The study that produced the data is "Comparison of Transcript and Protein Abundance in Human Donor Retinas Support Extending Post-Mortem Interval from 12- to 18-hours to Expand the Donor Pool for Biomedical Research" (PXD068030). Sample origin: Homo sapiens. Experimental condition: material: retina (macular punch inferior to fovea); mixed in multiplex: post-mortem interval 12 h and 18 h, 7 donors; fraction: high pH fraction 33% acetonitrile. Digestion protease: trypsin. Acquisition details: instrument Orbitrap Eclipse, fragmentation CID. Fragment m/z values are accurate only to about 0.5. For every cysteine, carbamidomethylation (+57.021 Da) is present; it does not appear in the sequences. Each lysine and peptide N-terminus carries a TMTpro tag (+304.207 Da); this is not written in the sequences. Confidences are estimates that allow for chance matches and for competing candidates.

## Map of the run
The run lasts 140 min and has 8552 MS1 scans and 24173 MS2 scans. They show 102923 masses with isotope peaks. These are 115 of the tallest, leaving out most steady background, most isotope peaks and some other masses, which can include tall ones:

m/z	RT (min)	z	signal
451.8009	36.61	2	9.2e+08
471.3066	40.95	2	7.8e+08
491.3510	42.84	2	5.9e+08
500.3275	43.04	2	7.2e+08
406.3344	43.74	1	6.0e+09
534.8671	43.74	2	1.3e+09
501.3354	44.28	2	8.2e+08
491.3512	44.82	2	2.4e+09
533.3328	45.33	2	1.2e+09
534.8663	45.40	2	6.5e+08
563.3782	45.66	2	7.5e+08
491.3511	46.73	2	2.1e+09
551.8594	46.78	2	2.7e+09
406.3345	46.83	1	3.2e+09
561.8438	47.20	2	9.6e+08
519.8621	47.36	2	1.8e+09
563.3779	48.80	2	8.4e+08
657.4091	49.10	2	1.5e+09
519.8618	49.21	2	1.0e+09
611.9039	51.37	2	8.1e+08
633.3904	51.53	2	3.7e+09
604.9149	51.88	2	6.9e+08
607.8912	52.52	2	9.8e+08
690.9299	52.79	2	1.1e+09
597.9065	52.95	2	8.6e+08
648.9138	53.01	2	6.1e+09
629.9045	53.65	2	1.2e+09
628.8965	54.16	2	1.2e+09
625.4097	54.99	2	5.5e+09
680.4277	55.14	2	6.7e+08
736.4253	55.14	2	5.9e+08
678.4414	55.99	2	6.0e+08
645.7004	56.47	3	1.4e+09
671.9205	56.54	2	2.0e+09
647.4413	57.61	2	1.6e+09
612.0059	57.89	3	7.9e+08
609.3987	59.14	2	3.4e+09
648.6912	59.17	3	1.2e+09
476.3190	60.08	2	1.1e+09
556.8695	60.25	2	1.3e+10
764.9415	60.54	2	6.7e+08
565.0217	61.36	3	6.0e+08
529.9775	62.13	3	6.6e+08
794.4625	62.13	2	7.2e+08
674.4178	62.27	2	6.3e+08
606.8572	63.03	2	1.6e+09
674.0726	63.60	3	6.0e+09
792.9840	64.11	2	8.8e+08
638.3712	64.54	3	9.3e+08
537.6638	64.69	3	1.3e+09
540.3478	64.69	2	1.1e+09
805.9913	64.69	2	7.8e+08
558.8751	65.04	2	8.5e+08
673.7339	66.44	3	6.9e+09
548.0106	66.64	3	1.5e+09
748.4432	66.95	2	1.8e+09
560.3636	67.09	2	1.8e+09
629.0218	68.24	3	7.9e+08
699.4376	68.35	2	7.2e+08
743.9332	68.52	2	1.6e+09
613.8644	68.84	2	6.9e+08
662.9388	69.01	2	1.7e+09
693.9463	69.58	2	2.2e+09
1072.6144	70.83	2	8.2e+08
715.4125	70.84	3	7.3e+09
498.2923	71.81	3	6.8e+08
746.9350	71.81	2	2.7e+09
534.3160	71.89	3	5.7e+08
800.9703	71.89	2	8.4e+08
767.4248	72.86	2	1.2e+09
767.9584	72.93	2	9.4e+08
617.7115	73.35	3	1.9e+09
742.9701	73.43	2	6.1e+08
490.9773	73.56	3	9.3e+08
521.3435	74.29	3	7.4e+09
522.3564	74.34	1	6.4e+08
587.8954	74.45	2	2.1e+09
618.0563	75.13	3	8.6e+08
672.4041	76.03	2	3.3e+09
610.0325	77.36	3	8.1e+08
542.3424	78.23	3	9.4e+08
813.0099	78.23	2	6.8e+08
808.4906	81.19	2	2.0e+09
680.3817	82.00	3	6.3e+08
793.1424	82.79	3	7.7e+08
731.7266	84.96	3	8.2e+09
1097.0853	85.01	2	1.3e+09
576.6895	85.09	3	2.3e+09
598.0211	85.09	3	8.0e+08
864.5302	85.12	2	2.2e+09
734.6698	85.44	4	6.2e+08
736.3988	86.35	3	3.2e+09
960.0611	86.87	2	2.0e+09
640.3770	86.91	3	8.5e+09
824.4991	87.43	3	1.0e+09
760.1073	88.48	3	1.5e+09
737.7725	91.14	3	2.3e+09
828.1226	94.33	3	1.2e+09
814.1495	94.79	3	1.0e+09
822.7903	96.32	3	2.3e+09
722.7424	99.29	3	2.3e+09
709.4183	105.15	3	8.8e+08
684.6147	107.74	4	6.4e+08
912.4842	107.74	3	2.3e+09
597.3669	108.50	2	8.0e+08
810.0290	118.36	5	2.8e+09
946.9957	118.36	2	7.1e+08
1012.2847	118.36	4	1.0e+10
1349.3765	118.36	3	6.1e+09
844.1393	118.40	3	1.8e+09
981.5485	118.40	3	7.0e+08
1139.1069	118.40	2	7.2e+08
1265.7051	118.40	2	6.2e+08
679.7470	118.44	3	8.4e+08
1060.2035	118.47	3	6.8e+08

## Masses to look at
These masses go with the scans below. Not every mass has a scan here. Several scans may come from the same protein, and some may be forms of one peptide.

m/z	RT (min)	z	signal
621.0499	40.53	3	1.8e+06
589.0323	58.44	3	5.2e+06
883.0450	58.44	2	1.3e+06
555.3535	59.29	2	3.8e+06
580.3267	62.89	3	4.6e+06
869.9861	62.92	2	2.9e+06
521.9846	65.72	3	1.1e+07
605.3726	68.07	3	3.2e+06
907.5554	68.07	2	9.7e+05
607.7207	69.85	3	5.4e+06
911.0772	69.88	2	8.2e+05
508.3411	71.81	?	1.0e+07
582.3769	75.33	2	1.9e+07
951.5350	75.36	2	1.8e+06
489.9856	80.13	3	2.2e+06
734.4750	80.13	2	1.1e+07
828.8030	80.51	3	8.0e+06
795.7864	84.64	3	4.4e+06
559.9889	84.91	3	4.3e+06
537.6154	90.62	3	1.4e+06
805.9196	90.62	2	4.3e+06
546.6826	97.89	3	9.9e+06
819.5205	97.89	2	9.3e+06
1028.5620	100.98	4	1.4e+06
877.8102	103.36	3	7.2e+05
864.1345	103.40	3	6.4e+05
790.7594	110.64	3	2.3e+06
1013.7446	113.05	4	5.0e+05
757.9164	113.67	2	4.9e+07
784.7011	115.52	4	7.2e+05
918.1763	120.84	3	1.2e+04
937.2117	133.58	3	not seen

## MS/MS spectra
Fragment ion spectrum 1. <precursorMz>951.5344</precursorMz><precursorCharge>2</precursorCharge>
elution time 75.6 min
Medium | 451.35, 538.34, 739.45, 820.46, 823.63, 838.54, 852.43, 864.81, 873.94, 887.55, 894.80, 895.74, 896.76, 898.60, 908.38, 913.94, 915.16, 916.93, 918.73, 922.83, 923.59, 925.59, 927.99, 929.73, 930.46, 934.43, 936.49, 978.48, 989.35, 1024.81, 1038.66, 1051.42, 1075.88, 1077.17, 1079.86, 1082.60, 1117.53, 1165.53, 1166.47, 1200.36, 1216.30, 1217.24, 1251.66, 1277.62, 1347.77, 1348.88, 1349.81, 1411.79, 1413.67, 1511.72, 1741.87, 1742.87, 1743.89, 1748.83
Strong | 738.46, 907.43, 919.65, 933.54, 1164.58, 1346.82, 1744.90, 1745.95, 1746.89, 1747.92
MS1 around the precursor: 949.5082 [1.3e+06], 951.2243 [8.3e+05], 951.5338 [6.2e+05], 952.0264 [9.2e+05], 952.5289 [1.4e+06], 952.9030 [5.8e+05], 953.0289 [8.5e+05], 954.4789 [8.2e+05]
Proposed sequence: WETVCALSISK (confidence 99%)
Source protein: Dystonin (DST, Q03001)
Assignments:
* 451.35 = y1
* 538.34 = y2
* 738.46 = y4
* 1082.60 = y7
* 1411.79 = y10
* 820.46 = b4
* 1051.42 = b6
* 1164.58 = b7
* 1251.66 = b8
* 1165.53 = b7 isotope

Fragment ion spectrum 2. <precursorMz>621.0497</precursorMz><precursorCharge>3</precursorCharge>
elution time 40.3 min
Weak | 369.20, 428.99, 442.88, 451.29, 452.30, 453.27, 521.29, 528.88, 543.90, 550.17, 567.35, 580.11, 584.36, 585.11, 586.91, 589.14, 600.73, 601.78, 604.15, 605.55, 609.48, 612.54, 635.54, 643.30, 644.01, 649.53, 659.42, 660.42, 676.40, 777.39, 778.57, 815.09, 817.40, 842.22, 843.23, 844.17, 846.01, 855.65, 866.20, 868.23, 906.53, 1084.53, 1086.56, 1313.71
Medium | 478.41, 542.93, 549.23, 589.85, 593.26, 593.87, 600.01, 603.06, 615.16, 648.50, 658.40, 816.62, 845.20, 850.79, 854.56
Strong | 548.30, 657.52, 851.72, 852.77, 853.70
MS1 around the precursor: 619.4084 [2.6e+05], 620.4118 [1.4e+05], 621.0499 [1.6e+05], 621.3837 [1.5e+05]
Proposed sequence: KFAETQPK (confidence 99%)
Source protein: Elongation factor 1-gamma (EEF1G, P26641)
Assignments:
* 451.29 = y1
* 548.30 = y2
* 676.40 = y3
* 777.39 = y4
* 906.53 = y5
* 442.88 = b2++
* 478.41 = b3++
* 1084.53 = b4
* 542.93 = b4++
* 593.26 = b5++
* 1313.71 = b6
* 657.52 = b6++
* 648.50 = b6-H2O++
* 615.16 = precursor-H2O+++
* 452.30 = y1 isotope
* 549.23 = y2 isotope
* 778.57 = y4 isotope

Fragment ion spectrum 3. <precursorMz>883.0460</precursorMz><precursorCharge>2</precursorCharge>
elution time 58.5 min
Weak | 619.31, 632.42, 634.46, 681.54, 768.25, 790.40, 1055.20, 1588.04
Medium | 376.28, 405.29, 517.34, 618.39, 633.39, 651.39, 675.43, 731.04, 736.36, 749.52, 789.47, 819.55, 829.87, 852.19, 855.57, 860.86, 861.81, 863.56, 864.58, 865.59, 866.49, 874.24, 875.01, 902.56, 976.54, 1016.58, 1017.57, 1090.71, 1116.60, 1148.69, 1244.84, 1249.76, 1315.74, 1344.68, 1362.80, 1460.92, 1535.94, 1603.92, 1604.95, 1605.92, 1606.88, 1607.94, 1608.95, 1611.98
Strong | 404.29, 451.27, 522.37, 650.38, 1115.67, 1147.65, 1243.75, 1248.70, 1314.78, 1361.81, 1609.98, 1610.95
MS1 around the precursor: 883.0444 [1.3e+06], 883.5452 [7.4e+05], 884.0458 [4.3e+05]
Proposed sequence: VLTGNLNVQAK (confidence 99%)
Source protein: BTB/POZ domain-containing protein 8 (BTBD8, Q5XKL5)
Assignments:
* 451.27 = y1
* 522.37 = y2
* 650.38 = y3
* 749.52 = y4
* 863.56 = y5
* 976.54 = y6
* 1090.71 = y7
* 1147.65 = y8
* 1248.70 = y9
* 1361.81 = y10
* 681.54 = y10++
* 404.29 = b1
* 517.34 = b2
* 618.39 = b3
* 675.43 = b4
* 789.47 = b5
* 902.56 = b6
* 1016.58 = b7
* 1115.67 = b8
* 1243.75 = b9
* 1314.78 = b10
* 632.42 = y3-H2O
* 633.39 = y3-NH3
* 1344.68 = y10-NH3
* 376.28 = a1
* 874.24 = precursor-H2O++
* 405.29 = b1 isotope
* 619.31 = b3 isotope
* 634.46 = y3-NH3 isotope
* 651.39 = y3 isotope
* 790.40 = b5 isotope
* 864.58 = y5 isotope
* 1017.57 = b7 isotope
* 1116.60 = b8 isotope
* 1148.69 = y8 isotope
* 1244.84 = b9 isotope
* 1249.76 = y9 isotope
* 1315.74 = b10 isotope
* 1362.80 = y10 isotope

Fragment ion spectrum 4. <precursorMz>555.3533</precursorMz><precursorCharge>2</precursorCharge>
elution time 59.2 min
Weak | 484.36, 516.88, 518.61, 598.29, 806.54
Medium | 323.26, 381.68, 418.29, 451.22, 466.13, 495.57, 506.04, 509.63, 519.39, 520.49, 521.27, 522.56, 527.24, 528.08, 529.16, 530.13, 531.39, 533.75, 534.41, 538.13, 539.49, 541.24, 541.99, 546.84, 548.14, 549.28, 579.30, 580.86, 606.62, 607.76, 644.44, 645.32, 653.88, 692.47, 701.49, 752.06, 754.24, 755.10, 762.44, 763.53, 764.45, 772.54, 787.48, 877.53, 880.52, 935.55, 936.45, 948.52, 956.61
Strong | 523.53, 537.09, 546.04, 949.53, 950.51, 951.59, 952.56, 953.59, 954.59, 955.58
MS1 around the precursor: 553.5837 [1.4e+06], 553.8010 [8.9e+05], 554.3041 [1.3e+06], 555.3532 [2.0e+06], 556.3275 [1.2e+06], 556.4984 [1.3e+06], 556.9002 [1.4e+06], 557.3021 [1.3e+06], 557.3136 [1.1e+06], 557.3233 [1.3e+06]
Proposed sequence: LLIGAYR (confidence 45%); ILLGAYR (confidence 45%)
These differ only by I and L, which have the same mass.
Source protein: M-phase phosphoprotein 8 (MPHOSPH8, Q99549) (or a close relative)
Assignments, assuming the first:
* 466.13 = y4
* 579.30 = y5
* 692.47 = y6
* 418.29 = b1
* 531.39 = b2
* 644.44 = b3
* 701.49 = b4
* 772.54 = b5
* 935.55 = b6
* 546.04 = precursor-H2O++
* 645.32 = b3 isotope
* 936.45 = b6 isotope

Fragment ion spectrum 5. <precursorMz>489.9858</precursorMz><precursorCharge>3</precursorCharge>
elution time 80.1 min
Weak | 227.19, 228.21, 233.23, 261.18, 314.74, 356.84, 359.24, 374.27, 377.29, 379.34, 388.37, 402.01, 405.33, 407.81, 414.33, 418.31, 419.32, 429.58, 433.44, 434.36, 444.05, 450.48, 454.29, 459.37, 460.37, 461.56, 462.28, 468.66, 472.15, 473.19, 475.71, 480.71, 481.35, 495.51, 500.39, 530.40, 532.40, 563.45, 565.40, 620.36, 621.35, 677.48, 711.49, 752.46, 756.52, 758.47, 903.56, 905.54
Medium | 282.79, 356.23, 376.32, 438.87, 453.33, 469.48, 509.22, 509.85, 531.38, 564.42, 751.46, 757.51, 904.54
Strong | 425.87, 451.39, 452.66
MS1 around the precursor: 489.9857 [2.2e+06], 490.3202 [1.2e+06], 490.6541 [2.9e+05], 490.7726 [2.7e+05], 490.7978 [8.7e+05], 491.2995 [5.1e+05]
Proposed sequence: LIPEFIK (confidence 95%)
Source protein: Raftlin (RFTN1, Q14699)
Assignments:
* 451.39 = y1
* 564.42 = y2
* 282.79 = y2++
* 711.49 = y3
* 356.23 = y3++
* 469.48 = y5++
* 531.38 = b2
* 757.51 = b4
* 379.34 = b4++
* 904.54 = b5
* 452.66 = b5++
* 509.22 = b6++
* 532.40 = b2 isotope
* 565.40 = y2 isotope
* 758.47 = b4 isotope
* 905.54 = b5 isotope

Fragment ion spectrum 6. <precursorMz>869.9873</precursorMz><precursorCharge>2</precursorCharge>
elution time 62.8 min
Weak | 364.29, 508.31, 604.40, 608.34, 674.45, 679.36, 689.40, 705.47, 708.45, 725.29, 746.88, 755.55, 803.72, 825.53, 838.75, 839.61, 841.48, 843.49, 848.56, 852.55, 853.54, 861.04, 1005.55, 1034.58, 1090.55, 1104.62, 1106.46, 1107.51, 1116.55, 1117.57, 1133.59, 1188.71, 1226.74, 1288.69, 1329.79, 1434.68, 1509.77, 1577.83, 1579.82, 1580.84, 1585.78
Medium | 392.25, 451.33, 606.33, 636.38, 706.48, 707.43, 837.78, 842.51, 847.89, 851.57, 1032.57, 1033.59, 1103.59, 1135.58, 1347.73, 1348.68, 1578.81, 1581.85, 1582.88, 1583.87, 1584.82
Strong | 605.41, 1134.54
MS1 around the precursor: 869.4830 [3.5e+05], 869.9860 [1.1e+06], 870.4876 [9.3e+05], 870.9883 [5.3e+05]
Proposed sequence: SPFAYYTPGK (confidence 99%)
Source protein: 17-beta-hydroxysteroid dehydrogenase type 2 (HSD17B2, P37059)
Assignments:
* 451.33 = y1
* 508.31 = y2
* 605.41 = y3
* 706.48 = y4
* 1032.57 = y6
* 1103.59 = y7
* 1347.73 = y9
* 674.45 = y9++
* 392.25 = b1
* 636.38 = b3
* 707.43 = b4
* 1033.59 = b6
* 1134.54 = b7
* 1288.69 = b9
* 851.57 = y5-H2O
* 1329.79 = y9-H2O
* 1116.55 = b7-H2O
* 364.29 = a1
* 608.34 = a3
* 679.36 = a4
* 842.51 = a5
* 1005.55 = a6
* 861.04 = precursor-H2O++
* 606.33 = y3 isotope
* 708.45 = b4 isotope
* 1034.58 = b6 isotope
* 1104.62 = y7 isotope
* 1135.58 = b7 isotope
* 1348.68 = y9 isotope

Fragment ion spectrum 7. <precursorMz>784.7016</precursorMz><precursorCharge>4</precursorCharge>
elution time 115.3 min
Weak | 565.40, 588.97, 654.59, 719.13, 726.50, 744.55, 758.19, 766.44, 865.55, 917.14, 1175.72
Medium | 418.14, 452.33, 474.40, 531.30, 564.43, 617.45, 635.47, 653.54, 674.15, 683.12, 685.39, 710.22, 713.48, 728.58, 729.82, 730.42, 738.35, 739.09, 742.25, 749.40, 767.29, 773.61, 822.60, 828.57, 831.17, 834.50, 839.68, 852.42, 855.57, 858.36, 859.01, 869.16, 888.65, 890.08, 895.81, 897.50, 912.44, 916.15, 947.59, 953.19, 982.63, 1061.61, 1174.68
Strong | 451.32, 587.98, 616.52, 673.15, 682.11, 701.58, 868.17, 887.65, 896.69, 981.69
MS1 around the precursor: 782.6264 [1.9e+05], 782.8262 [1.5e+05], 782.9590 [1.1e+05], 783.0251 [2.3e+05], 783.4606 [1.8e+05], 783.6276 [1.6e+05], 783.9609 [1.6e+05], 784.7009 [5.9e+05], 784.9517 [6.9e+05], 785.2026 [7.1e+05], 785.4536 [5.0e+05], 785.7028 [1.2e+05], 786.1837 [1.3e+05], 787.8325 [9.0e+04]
Proposed sequence: TITDVINIGIGGSDLGPLMVTEALK (confidence 99%)
Source protein: Glucose-6-phosphate isomerase (GPI, P06744)
Assignments:
* 451.32 = y1
* 564.43 = y2
* 635.47 = y3
* 865.55 = y5
* 653.54 = y9++
* 682.11 = y10++
* 839.68 = y13++
* 868.17 = y14++
* 896.69 = y15++
* 953.19 = y16++
* 981.69 = y17++
* 834.50 = b5
* 947.59 = b6
* 1061.61 = b7
* 1174.68 = b8
* 616.52 = b9++
* 701.58 = b11++
* 773.61 = b13++
* 887.65 = b15++
* 916.15 = b16++
* 452.33 = y1 isotope
* 565.40 = y2 isotope
* 1175.72 = b8 isotope

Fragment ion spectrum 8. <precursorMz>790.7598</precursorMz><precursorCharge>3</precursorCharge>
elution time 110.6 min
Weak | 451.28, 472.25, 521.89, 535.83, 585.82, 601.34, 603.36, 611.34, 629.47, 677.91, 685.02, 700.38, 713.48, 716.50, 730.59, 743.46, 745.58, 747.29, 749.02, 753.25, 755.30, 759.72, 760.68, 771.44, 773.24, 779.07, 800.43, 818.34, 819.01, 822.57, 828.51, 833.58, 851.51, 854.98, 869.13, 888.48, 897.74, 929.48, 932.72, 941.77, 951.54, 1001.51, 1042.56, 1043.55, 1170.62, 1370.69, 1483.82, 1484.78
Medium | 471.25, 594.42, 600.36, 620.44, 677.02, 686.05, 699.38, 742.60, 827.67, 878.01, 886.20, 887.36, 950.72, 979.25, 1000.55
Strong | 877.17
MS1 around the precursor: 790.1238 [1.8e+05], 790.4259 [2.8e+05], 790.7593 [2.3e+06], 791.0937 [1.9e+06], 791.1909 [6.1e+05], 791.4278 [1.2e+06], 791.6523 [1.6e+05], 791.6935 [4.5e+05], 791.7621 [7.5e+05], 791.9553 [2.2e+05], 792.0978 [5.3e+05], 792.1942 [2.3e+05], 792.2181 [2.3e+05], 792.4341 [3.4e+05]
Proposed sequence: YAENFIQSIISTVEPAQR (confidence 99%)
Source protein: Phosphoglucomutase-1 (PGM1, P36871)
Assignments:
* 471.25 = y4
* 600.36 = y5
* 699.38 = y6
* 800.43 = y7
* 887.36 = y8
* 1000.55 = y9
* 929.48 = b5
* 1042.56 = b6
* 1170.62 = b7
* 1370.69 = b9
* 686.05 = b9++
* 1483.82 = b10
* 742.60 = b10++
* 886.20 = b13++
* 950.72 = b14++
* 677.02 = b9-H2O++
* 827.67 = b12-H2O++
* 877.17 = b13-H2O++
* 472.25 = y4 isotope
* 601.34 = y5 isotope
* 700.38 = y6 isotope
* 888.48 = y8 isotope
* 1001.51 = y9 isotope
* 1043.55 = b6 isotope
* 1484.78 = b10 isotope

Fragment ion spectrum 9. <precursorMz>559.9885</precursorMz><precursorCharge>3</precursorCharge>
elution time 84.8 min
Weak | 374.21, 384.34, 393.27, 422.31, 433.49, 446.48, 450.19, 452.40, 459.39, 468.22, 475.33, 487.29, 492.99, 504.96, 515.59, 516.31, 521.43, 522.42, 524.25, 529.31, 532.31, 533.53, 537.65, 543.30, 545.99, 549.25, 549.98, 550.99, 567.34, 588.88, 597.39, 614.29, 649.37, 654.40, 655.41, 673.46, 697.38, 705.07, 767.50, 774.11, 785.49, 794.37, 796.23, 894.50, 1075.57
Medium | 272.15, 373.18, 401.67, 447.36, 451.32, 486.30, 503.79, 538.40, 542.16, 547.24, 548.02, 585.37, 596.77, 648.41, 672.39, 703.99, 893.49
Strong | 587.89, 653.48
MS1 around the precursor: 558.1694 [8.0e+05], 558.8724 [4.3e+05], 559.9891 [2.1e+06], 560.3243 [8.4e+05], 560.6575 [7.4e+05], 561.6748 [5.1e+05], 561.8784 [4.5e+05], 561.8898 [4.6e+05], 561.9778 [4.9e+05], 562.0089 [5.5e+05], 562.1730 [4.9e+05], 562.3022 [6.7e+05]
Proposed sequence: LTDCVLSVLTPR (confidence 99%)
Source protein: Ankyrin repeat domain-containing protein 33B (ANKRD33B, A6NCL7)
Assignments:
* 272.15 = y2
* 373.18 = y3
* 486.30 = y4
* 585.37 = y5
* 672.39 = y6
* 785.49 = y7
* 393.27 = y7++
* 794.37 = b4
* 893.49 = b5
* 447.36 = b5++
* 503.79 = b6++
* 547.24 = b7++
* 596.77 = b8++
* 653.48 = b9++
* 703.99 = b10++
* 567.34 = y5-H2O
* 767.50 = y7-H2O
* 1075.57 = b7-H2O
* 538.40 = b7-H2O++
* 587.89 = b8-H2O++
* 374.21 = y3 isotope
* 487.29 = y4 isotope
* 673.46 = y6 isotope
* 894.50 = b5 isotope

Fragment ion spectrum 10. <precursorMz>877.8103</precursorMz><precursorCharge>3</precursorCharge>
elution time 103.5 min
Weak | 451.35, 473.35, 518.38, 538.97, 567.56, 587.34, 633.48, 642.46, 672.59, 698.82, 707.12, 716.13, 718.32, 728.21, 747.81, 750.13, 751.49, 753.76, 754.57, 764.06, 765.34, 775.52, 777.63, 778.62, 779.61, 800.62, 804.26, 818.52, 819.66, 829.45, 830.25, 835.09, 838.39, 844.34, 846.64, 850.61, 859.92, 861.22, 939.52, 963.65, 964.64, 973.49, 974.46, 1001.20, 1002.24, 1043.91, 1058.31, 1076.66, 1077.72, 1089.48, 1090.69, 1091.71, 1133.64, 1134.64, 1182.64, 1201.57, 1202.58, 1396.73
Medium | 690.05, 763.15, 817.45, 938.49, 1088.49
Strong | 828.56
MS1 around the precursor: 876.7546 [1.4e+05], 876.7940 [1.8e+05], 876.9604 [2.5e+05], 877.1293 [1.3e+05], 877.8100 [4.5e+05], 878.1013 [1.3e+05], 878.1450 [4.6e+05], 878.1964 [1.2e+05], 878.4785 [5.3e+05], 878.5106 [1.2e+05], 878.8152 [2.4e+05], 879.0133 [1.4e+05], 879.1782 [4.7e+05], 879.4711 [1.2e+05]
Proposed sequence: ELMVSVLGPLSIDPNMLNTQR (confidence 90%)
Source protein: Dystonin (DST, Q03001)
Assignments:
* 518.38 = y4
* 973.49 = y8
* 1088.49 = y9
* 1201.57 = y10
* 835.09 = y15++
* 963.65 = b6
* 1076.66 = b7
* 1133.64 = b8
* 964.64 = b6 isotope
* 974.46 = y8 isotope
* 1077.72 = b7 isotope
* 1089.48 = y9 isotope
* 1134.64 = b8 isotope
* 1202.58 = y10 isotope

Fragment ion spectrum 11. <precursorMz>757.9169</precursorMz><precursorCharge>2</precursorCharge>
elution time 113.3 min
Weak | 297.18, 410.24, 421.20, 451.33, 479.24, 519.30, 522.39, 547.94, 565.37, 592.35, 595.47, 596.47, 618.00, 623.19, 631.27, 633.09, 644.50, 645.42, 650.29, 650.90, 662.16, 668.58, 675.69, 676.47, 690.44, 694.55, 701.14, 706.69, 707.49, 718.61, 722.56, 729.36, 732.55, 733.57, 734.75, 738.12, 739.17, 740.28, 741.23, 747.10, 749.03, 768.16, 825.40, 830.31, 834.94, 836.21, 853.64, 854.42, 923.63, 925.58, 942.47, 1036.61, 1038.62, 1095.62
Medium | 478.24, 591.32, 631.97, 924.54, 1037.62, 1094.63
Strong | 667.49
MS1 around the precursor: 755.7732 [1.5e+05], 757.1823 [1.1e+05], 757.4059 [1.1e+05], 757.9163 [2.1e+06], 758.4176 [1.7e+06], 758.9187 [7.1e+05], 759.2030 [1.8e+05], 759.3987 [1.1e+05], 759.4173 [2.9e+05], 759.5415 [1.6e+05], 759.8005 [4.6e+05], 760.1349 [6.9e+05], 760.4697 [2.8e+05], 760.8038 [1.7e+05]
Proposed sequence: LFEMVLGPAAY (confidence 99%)
Source protein: MICOS complex subunit MIC60 (IMMT, Q16891)
Assignments:
* 421.20 = y4
* 478.24 = y5
* 591.32 = y6
* 694.55 = b3
* 825.40 = b4
* 924.54 = b5
* 1037.62 = b6
* 1094.63 = b7
* 479.24 = y5 isotope
* 592.35 = y6 isotope
* 925.58 = b5 isotope
* 1038.62 = b6 isotope
* 1095.62 = b7 isotope

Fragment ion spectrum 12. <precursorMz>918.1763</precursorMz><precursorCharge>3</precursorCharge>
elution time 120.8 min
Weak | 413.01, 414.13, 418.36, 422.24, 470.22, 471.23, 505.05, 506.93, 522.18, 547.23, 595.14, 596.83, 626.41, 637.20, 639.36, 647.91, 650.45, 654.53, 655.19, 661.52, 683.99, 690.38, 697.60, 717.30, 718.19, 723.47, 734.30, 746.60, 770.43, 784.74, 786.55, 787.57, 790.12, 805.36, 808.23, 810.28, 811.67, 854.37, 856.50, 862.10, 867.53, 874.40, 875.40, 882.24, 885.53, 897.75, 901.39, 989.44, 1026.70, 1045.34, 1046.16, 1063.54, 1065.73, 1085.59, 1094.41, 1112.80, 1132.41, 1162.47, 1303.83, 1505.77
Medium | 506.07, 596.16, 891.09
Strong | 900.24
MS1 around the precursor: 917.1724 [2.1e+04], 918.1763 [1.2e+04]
Proposed sequence: unassigned

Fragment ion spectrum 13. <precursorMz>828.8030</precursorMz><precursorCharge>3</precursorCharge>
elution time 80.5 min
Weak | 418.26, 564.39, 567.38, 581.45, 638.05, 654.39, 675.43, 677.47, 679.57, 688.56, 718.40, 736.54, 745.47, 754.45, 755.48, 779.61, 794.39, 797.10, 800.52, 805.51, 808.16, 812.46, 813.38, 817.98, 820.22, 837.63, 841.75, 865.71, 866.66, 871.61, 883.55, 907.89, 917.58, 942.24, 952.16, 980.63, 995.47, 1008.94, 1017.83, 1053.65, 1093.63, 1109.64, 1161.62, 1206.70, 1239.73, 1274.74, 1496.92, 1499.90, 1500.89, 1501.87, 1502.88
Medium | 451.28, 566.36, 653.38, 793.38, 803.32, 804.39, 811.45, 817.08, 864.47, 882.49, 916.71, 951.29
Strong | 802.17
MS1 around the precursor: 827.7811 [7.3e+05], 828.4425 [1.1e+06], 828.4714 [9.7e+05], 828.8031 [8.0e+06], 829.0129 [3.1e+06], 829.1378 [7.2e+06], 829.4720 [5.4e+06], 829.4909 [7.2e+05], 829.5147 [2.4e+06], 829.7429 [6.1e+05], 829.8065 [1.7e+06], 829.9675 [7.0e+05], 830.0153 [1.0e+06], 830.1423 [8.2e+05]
Proposed sequence: VASIQPGGFLTNIAGTSDK (confidence 99%)
Source protein: 17-beta-hydroxysteroid dehydrogenase type 2 (HSD17B2, P37059)
Assignments:
* 451.28 = y1
* 566.36 = y2
* 653.38 = y3
* 754.45 = y4
* 811.45 = y5
* 882.49 = y6
* 1109.64 = y8
* 675.43 = b4
* 1161.62 = b9
* 581.45 = b9++
* 1274.74 = b10
* 638.05 = b10++
* 688.56 = b11++
* 745.47 = b12++
* 802.17 = b13++
* 837.63 = b14++
* 916.71 = b16++
* 864.47 = y6-H2O
* 951.29 = b17-H2O++
* 567.38 = y2 isotope
* 654.39 = y3 isotope
* 812.46 = y5 isotope

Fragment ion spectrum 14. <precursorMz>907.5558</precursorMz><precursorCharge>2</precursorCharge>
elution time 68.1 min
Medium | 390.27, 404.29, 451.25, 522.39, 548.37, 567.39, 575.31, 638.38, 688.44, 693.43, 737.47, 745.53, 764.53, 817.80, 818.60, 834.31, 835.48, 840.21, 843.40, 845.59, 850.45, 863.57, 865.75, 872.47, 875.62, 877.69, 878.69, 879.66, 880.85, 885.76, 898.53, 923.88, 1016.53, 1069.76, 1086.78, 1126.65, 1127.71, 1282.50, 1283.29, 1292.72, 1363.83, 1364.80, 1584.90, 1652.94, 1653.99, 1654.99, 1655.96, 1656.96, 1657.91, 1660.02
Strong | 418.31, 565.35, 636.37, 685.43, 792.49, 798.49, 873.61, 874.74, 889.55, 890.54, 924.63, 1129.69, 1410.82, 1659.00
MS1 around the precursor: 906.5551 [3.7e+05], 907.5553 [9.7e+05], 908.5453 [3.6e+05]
Proposed sequence: VGGGIGGTILYAK (confidence 99%)
Source protein: MICOS complex subunit MIC60 (IMMT, Q16891)
Assignments:
* 451.25 = y1
* 522.39 = y2
* 685.43 = y3
* 798.49 = y4
* 1069.76 = y7
* 1126.65 = y8
* 1410.82 = y12
* 404.29 = b1
* 575.31 = b4
* 688.44 = b5
* 745.53 = b6
* 1016.53 = b9
* 1129.69 = b10
* 1292.72 = b11
* 1363.83 = b12
* 898.53 = precursor-H2O++
* 1127.71 = y8 isotope
* 1364.80 = b12 isotope

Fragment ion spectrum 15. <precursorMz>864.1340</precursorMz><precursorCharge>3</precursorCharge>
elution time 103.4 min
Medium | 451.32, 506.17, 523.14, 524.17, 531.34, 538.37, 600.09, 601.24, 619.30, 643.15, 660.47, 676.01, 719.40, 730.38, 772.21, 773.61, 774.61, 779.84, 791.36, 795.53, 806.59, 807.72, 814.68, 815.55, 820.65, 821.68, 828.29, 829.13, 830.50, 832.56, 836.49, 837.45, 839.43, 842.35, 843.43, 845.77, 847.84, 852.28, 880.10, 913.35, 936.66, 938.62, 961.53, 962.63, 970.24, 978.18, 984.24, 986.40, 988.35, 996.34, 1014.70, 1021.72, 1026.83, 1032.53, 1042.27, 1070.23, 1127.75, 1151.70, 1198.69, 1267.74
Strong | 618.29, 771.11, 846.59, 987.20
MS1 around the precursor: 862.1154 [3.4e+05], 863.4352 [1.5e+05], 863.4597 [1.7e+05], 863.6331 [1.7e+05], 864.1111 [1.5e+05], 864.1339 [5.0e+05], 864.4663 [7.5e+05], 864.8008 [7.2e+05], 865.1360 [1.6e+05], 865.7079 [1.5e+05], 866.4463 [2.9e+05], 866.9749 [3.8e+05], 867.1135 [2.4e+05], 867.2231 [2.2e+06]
Proposed sequence: ELLLGPSIACTVAELTSQNNR (confidence 99%)
Source protein: Conserved oligomeric Golgi complex subunit 3 (COG3, Q96JB2)
Assignments:
* 531.34 = y4
* 618.29 = y5
* 719.40 = y6
* 961.53 = y8
* 1032.53 = y9
* 660.47 = b3
* 773.61 = b4
* 830.50 = b5
* 1014.70 = b7
* 1127.75 = b8
* 1198.69 = b9
* 730.38 = b11++
* 815.55 = b13++
* 880.10 = b14++
* 936.66 = b15++
* 987.20 = b16++
* 1151.70 = b19++
* 771.11 = b12-H2O++
* 1021.72 = b17-H2O++
* 832.56 = y7 or y15++
* 619.30 = y5 isotope
* 774.61 = b4 isotope
* 962.63 = y8 isotope

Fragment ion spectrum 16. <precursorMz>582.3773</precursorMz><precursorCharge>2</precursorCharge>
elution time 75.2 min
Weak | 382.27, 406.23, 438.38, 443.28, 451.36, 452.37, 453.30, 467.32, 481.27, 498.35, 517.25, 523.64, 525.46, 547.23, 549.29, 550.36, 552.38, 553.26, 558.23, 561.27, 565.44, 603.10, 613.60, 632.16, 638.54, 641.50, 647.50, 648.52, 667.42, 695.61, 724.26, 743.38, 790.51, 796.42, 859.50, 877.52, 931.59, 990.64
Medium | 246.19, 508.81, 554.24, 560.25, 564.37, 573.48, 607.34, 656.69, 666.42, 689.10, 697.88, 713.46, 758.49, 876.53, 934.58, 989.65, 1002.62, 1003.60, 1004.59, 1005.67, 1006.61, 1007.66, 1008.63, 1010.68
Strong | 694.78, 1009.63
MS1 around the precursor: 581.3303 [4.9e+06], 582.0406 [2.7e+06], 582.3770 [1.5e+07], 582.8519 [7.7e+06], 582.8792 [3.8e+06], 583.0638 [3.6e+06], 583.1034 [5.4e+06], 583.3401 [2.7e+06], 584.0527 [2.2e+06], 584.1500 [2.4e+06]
Proposed sequence: TFLPLLR (confidence 90%)
Source protein: 17-beta-hydroxysteroid dehydrogenase type 2 (HSD17B2, P37059)
Assignments:
* 498.35 = y4
* 758.49 = y6
* 406.23 = b1
* 553.26 = b2
* 666.42 = b3
* 876.53 = b5
* 989.65 = b6
* 481.27 = y4-NH3
* 648.52 = b3-H2O
* 525.46 = a2
* 638.54 = a3
* 573.48 = precursor-H2O++
* 667.42 = b3 isotope
* 877.52 = b5 isotope
* 990.64 = b6 isotope

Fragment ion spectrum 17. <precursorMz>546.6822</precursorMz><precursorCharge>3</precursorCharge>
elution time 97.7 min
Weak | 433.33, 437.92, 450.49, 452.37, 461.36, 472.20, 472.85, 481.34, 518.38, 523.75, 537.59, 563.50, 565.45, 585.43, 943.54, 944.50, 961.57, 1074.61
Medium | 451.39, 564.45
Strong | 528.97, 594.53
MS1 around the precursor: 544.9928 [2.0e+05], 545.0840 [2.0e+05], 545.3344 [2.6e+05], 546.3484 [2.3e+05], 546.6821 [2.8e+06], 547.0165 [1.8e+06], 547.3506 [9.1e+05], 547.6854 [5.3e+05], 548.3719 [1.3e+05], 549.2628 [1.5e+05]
Proposed sequence: LDVLESLIK (confidence 85%)
Source protein: Dystonin (DST, Q03001)
Assignments:
* 451.39 = y1
* 564.45 = y2
* 437.92 = b5++
* 961.57 = b6
* 481.34 = b6++
* 1074.61 = b7
* 594.53 = b8++
* 943.54 = b6-H2O
* 472.20 = b6-H2O++
* 528.97 = b7-H2O++
* 452.37 = y1 isotope
* 565.45 = y2 isotope
* 944.50 = b6-H2O isotope

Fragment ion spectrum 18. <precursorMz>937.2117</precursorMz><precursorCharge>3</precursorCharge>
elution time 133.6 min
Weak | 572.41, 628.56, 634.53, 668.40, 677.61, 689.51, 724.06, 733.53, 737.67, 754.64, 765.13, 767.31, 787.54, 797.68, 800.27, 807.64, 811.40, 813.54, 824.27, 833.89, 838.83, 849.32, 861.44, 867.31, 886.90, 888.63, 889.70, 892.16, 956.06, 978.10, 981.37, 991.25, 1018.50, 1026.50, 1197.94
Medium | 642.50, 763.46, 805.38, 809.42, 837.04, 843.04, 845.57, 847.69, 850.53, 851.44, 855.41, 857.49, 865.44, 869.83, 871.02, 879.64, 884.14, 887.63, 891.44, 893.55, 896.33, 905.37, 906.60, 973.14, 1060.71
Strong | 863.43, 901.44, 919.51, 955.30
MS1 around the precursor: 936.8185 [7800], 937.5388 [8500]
Proposed sequence: not identified

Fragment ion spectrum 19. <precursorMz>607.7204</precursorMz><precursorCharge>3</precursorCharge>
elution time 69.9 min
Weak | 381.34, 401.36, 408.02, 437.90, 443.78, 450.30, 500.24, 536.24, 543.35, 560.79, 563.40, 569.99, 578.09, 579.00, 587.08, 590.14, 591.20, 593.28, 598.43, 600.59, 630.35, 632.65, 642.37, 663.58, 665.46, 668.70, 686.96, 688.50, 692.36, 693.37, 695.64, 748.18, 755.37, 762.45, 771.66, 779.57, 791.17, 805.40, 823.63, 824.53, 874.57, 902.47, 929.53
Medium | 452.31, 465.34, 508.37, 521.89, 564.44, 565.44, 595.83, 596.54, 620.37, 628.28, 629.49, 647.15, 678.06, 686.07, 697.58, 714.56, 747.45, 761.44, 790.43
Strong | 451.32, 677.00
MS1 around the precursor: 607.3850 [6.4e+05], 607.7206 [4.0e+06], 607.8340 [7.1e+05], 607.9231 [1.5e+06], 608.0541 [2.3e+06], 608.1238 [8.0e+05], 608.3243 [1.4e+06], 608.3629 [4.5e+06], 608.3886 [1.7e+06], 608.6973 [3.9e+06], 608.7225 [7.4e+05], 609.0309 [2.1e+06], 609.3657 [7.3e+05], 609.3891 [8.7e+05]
Proposed sequence: AALQLQLNTIK (confidence 99%)
Source protein: Dystonin (DST, Q03001)
Assignments:
* 451.32 = y1
* 564.44 = y2
* 665.46 = y3
* 779.57 = y4
* 688.50 = b4
* 401.36 = b5++
* 929.53 = b6
* 465.34 = b6++
* 521.89 = b7++
* 629.49 = b9++
* 686.07 = b10++
* 761.44 = y4-H2O
* 714.56 = y10-H2O++
* 620.37 = b9-H2O++
* 677.00 = b10-H2O++
* 452.31 = y1 isotope

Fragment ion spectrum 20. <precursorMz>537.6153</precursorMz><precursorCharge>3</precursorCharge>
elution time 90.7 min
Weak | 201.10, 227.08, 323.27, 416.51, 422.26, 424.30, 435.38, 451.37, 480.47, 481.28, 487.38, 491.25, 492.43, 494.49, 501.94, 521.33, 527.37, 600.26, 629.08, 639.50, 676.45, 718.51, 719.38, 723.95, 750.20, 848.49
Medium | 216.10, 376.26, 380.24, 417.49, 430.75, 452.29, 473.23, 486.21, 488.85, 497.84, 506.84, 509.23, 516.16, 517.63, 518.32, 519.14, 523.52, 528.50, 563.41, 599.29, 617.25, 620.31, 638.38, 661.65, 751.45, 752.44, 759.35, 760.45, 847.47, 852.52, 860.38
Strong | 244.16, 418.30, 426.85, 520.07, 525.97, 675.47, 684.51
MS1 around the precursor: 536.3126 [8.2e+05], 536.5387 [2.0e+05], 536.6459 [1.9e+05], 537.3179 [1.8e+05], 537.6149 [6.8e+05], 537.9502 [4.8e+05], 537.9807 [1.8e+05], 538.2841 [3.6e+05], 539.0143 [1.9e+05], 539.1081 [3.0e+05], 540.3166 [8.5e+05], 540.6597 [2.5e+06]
Proposed sequence: WFLTCINQPQ (confidence 99%)
Source protein: Elongation factor 1-gamma (EEF1G, P26641)
Assignments:
* 244.16 = y2
* 486.21 = y4
* 599.29 = y5
* 759.35 = y6
* 860.38 = y7
* 491.25 = b1
* 638.38 = b2
* 751.45 = b3
* 852.52 = b4
* 506.84 = b5++
* 563.41 = b6++
* 684.51 = b8++
* 227.08 = y2-NH3
* 497.84 = b5-H2O++
* 675.47 = b8-H2O++
* 723.95 = b9-H2O++
* 620.31 = b2-H2O or b7++
* 487.38 = y4 isotope
* 600.26 = y5 isotope
* 639.50 = b2 isotope
* 752.44 = b3 isotope
* 760.45 = y6 isotope

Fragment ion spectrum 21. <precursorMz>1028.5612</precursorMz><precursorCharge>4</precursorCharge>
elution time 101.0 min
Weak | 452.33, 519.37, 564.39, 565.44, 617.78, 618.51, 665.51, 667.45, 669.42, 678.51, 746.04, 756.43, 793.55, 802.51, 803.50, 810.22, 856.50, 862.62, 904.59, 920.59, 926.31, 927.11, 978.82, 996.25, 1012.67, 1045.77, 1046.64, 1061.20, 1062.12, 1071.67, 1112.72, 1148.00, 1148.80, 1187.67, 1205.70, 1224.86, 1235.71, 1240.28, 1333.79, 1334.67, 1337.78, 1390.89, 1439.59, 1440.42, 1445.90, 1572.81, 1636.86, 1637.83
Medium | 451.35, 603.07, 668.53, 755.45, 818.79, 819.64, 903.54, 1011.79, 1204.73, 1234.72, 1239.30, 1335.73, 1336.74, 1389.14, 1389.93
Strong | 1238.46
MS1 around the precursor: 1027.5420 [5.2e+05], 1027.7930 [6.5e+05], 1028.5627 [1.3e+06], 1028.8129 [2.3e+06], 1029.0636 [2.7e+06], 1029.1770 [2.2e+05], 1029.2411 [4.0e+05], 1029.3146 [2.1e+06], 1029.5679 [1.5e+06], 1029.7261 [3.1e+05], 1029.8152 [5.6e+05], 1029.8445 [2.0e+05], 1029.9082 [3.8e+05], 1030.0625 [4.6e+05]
Proposed sequence: LTPSVTPAYTPGFPSGLVPNFSSGVEPNSLQTLK (confidence 90%)
Source protein: Dystonin (DST, Q03001)
Assignments:
* 451.35 = y1
* 564.39 = y2
* 665.51 = y3
* 793.55 = y4
* 1204.73 = y8
* 603.07 = y8++
* 1333.79 = y9
* 667.45 = y9++
* 1011.79 = y16++
* 1061.20 = y17++
* 1238.46 = y21++
* 1389.14 = y24++
* 519.37 = b2
* 802.51 = b5
* 903.54 = b6
* 1071.67 = b8
* 1234.72 = b9
* 1335.73 = b10
* 668.53 = b10++
* 1636.86 = b13
* 996.25 = b17++
* 1045.77 = b18++
* 1224.86 = b21++
* 1187.67 = y8-NH3
* 452.33 = y1 isotope
* 904.59 = b6 isotope
* 1205.70 = y8 isotope
* 1235.71 = b9 isotope
* 1336.74 = b10 isotope
* 1637.83 = b13 isotope

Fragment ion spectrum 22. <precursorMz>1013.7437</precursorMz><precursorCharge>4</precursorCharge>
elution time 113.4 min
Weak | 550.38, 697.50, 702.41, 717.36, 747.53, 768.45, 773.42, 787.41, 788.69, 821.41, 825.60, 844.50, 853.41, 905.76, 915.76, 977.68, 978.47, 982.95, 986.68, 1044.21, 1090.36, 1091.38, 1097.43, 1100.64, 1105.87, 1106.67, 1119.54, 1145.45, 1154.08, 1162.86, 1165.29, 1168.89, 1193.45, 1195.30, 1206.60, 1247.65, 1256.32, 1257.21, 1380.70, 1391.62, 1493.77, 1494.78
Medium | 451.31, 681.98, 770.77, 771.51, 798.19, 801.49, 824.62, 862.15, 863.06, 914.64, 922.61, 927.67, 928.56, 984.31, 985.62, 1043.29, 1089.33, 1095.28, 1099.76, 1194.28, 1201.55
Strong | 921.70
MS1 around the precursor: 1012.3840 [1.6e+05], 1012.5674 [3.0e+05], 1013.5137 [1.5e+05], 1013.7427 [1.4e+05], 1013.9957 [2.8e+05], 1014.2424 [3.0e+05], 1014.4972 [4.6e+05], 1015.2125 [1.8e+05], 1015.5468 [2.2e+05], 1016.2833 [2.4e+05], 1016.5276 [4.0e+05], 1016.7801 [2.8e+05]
Proposed sequence: AYVMESMTYLTAGMLDQPGFPDCSIEAAM(ox)VK selected as M+1 (confidence 99%)
Source protein: Complex I assembly factor ACAD9, mitochondrial (ACAD9, Q9H845)
Assignments:
* 451.31 = y1
* 550.38 = y2
* 697.50 = y3
* 768.45 = y4
* 844.50 = y12++
* 921.70 = y14++
* 1043.29 = y16++
* 1099.76 = y17++
* 1165.29 = y18++
* 1193.45 = y19++
* 1380.70 = b9
* 1493.77 = b10
* 747.53 = b10++
* 798.19 = b11++
* 862.15 = b13++
* 927.67 = b14++
* 984.31 = b15++
* 1154.08 = b18++
* 1256.32 = b20++
* 821.41 = y5-H2O
* 985.62 = y15++ or b6

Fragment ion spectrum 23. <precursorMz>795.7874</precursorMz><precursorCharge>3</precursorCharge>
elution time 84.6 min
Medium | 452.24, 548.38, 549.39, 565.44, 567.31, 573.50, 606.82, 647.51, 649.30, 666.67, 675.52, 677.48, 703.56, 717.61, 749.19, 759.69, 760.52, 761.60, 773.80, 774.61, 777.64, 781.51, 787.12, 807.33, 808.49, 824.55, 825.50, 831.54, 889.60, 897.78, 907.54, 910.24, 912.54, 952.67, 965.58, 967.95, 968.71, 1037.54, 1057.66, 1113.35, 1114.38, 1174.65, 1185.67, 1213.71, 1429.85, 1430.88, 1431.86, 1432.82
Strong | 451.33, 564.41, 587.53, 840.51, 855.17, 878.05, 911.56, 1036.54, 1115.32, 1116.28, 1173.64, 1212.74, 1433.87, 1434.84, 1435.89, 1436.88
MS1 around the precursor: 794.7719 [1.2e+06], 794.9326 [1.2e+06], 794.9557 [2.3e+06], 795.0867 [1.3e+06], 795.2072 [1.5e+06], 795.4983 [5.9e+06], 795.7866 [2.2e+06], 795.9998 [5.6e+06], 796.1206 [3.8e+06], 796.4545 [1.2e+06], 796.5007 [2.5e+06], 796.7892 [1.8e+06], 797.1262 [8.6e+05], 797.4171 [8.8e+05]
Proposed sequence: FDLQVEHPYQFLLK (confidence 99%)
Source protein: Cyclin-K (CCNK, O75909)
Assignments:
* 451.33 = y1
* 564.41 = y2
* 677.48 = y3
* 824.55 = y4
* 952.67 = y5
* 1212.74 = y7
* 606.82 = y7++
* 675.52 = y8++
* 910.24 = y12++
* 567.31 = b2
* 907.54 = b5
* 1036.54 = b6
* 1173.64 = b7
* 587.53 = b7++
* 1433.87 = b9
* 717.61 = b9++
* 781.51 = b10++
* 855.17 = b11++
* 911.56 = b12++
* 889.60 = b5-H2O
* 967.95 = b13++ or y13++
* 565.44 = y2 isotope
* 825.50 = y4 isotope
* 1037.54 = b6 isotope
* 1174.65 = b7 isotope
* 1213.71 = y7 isotope
* 1434.84 = b9 isotope

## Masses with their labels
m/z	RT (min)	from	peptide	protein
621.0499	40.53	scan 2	KFAETQPK	EEF1G
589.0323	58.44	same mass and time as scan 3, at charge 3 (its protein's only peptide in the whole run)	VLTGNLNVQAK	BTBD8 (rests on one peptide)
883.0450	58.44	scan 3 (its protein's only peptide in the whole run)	VLTGNLNVQAK	BTBD8 (rests on one peptide)
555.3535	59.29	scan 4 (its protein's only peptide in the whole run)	LLIGAYR (I or L uncertain)	MPHOSPH8 (or a close relative) (rests on one peptide)
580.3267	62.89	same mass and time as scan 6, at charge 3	SPFAYYTPGK	HSD17B2
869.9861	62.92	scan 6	SPFAYYTPGK	HSD17B2
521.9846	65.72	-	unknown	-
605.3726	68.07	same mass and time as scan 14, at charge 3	VGGGIGGTILYAK	IMMT
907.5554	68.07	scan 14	VGGGIGGTILYAK	IMMT
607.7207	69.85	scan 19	AALQLQLNTIK	DST
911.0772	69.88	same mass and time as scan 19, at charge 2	AALQLQLNTIK	DST
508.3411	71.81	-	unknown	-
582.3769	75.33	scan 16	TFLPLLR	HSD17B2
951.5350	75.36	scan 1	WETVCALSISK	DST
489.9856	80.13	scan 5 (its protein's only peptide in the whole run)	LIPEFIK	RFTN1 (rests on one peptide)
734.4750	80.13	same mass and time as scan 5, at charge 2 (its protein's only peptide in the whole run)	LIPEFIK	RFTN1 (rests on one peptide)
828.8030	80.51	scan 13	VASIQPGGFLTNIAGTSDK	HSD17B2
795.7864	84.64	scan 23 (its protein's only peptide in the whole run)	FDLQVEHPYQFLLK	CCNK (rests on one peptide)
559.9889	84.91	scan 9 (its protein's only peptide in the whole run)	LTDCVLSVLTPR	ANKRD33B (rests on one peptide)
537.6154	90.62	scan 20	WFLTCINQPQ	EEF1G
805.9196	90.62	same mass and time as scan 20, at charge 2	WFLTCINQPQ	EEF1G
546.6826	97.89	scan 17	LDVLESLIK	DST
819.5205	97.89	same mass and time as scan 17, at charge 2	LDVLESLIK	DST
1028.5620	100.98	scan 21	LTPSVTPAYTPGFPSGLVPNFSSGVEPNSLQTLK	DST
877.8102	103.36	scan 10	ELMVSVLGPLSIDPNMLNTQR	DST
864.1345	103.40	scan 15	ELLLGPSIACTVAELTSQNNR	COG3
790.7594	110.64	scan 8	YAENFIQSIISTVEPAQR	PGM1
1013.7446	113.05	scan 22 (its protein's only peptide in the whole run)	AYVMESMTYLTAGMLDQPGFPDCSIEAAM(ox)VK selected as M+1	ACAD9 (rests on one peptide)
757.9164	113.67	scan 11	LFEMVLGPAAY	IMMT
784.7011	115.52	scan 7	TITDVINIGIGGSDLGPLMVTEALK	GPI
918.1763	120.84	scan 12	unknown	-
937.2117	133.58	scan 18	unknown	-

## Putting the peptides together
- Scans 1, 10, 17, 19 and 21: 5 peptides of Dystonin (DST, Q03001). These scans cover residues 547-580, 4645-4665, 4879-4887, 4923-4933 and 6903-6913 of its 7570 residues.
- Scans 2 and 20: 2 peptides of Elongation factor 1-gamma (EEF1G, P26641). These scans cover residues 190-199 and 220-227 of its 437 residues.
- Scans 6, 13 and 16: 3 peptides of 17-beta-hydroxysteroid dehydrogenase type 2 (HSD17B2, P37059). These scans cover residues 202-208, 257-275 and 333-342 of its 387 residues.
- Scans 11 and 14: 2 peptides of MICOS complex subunit MIC60 (IMMT, Q16891). These scans cover residues 54-66 and 85-95 of its 758 residues.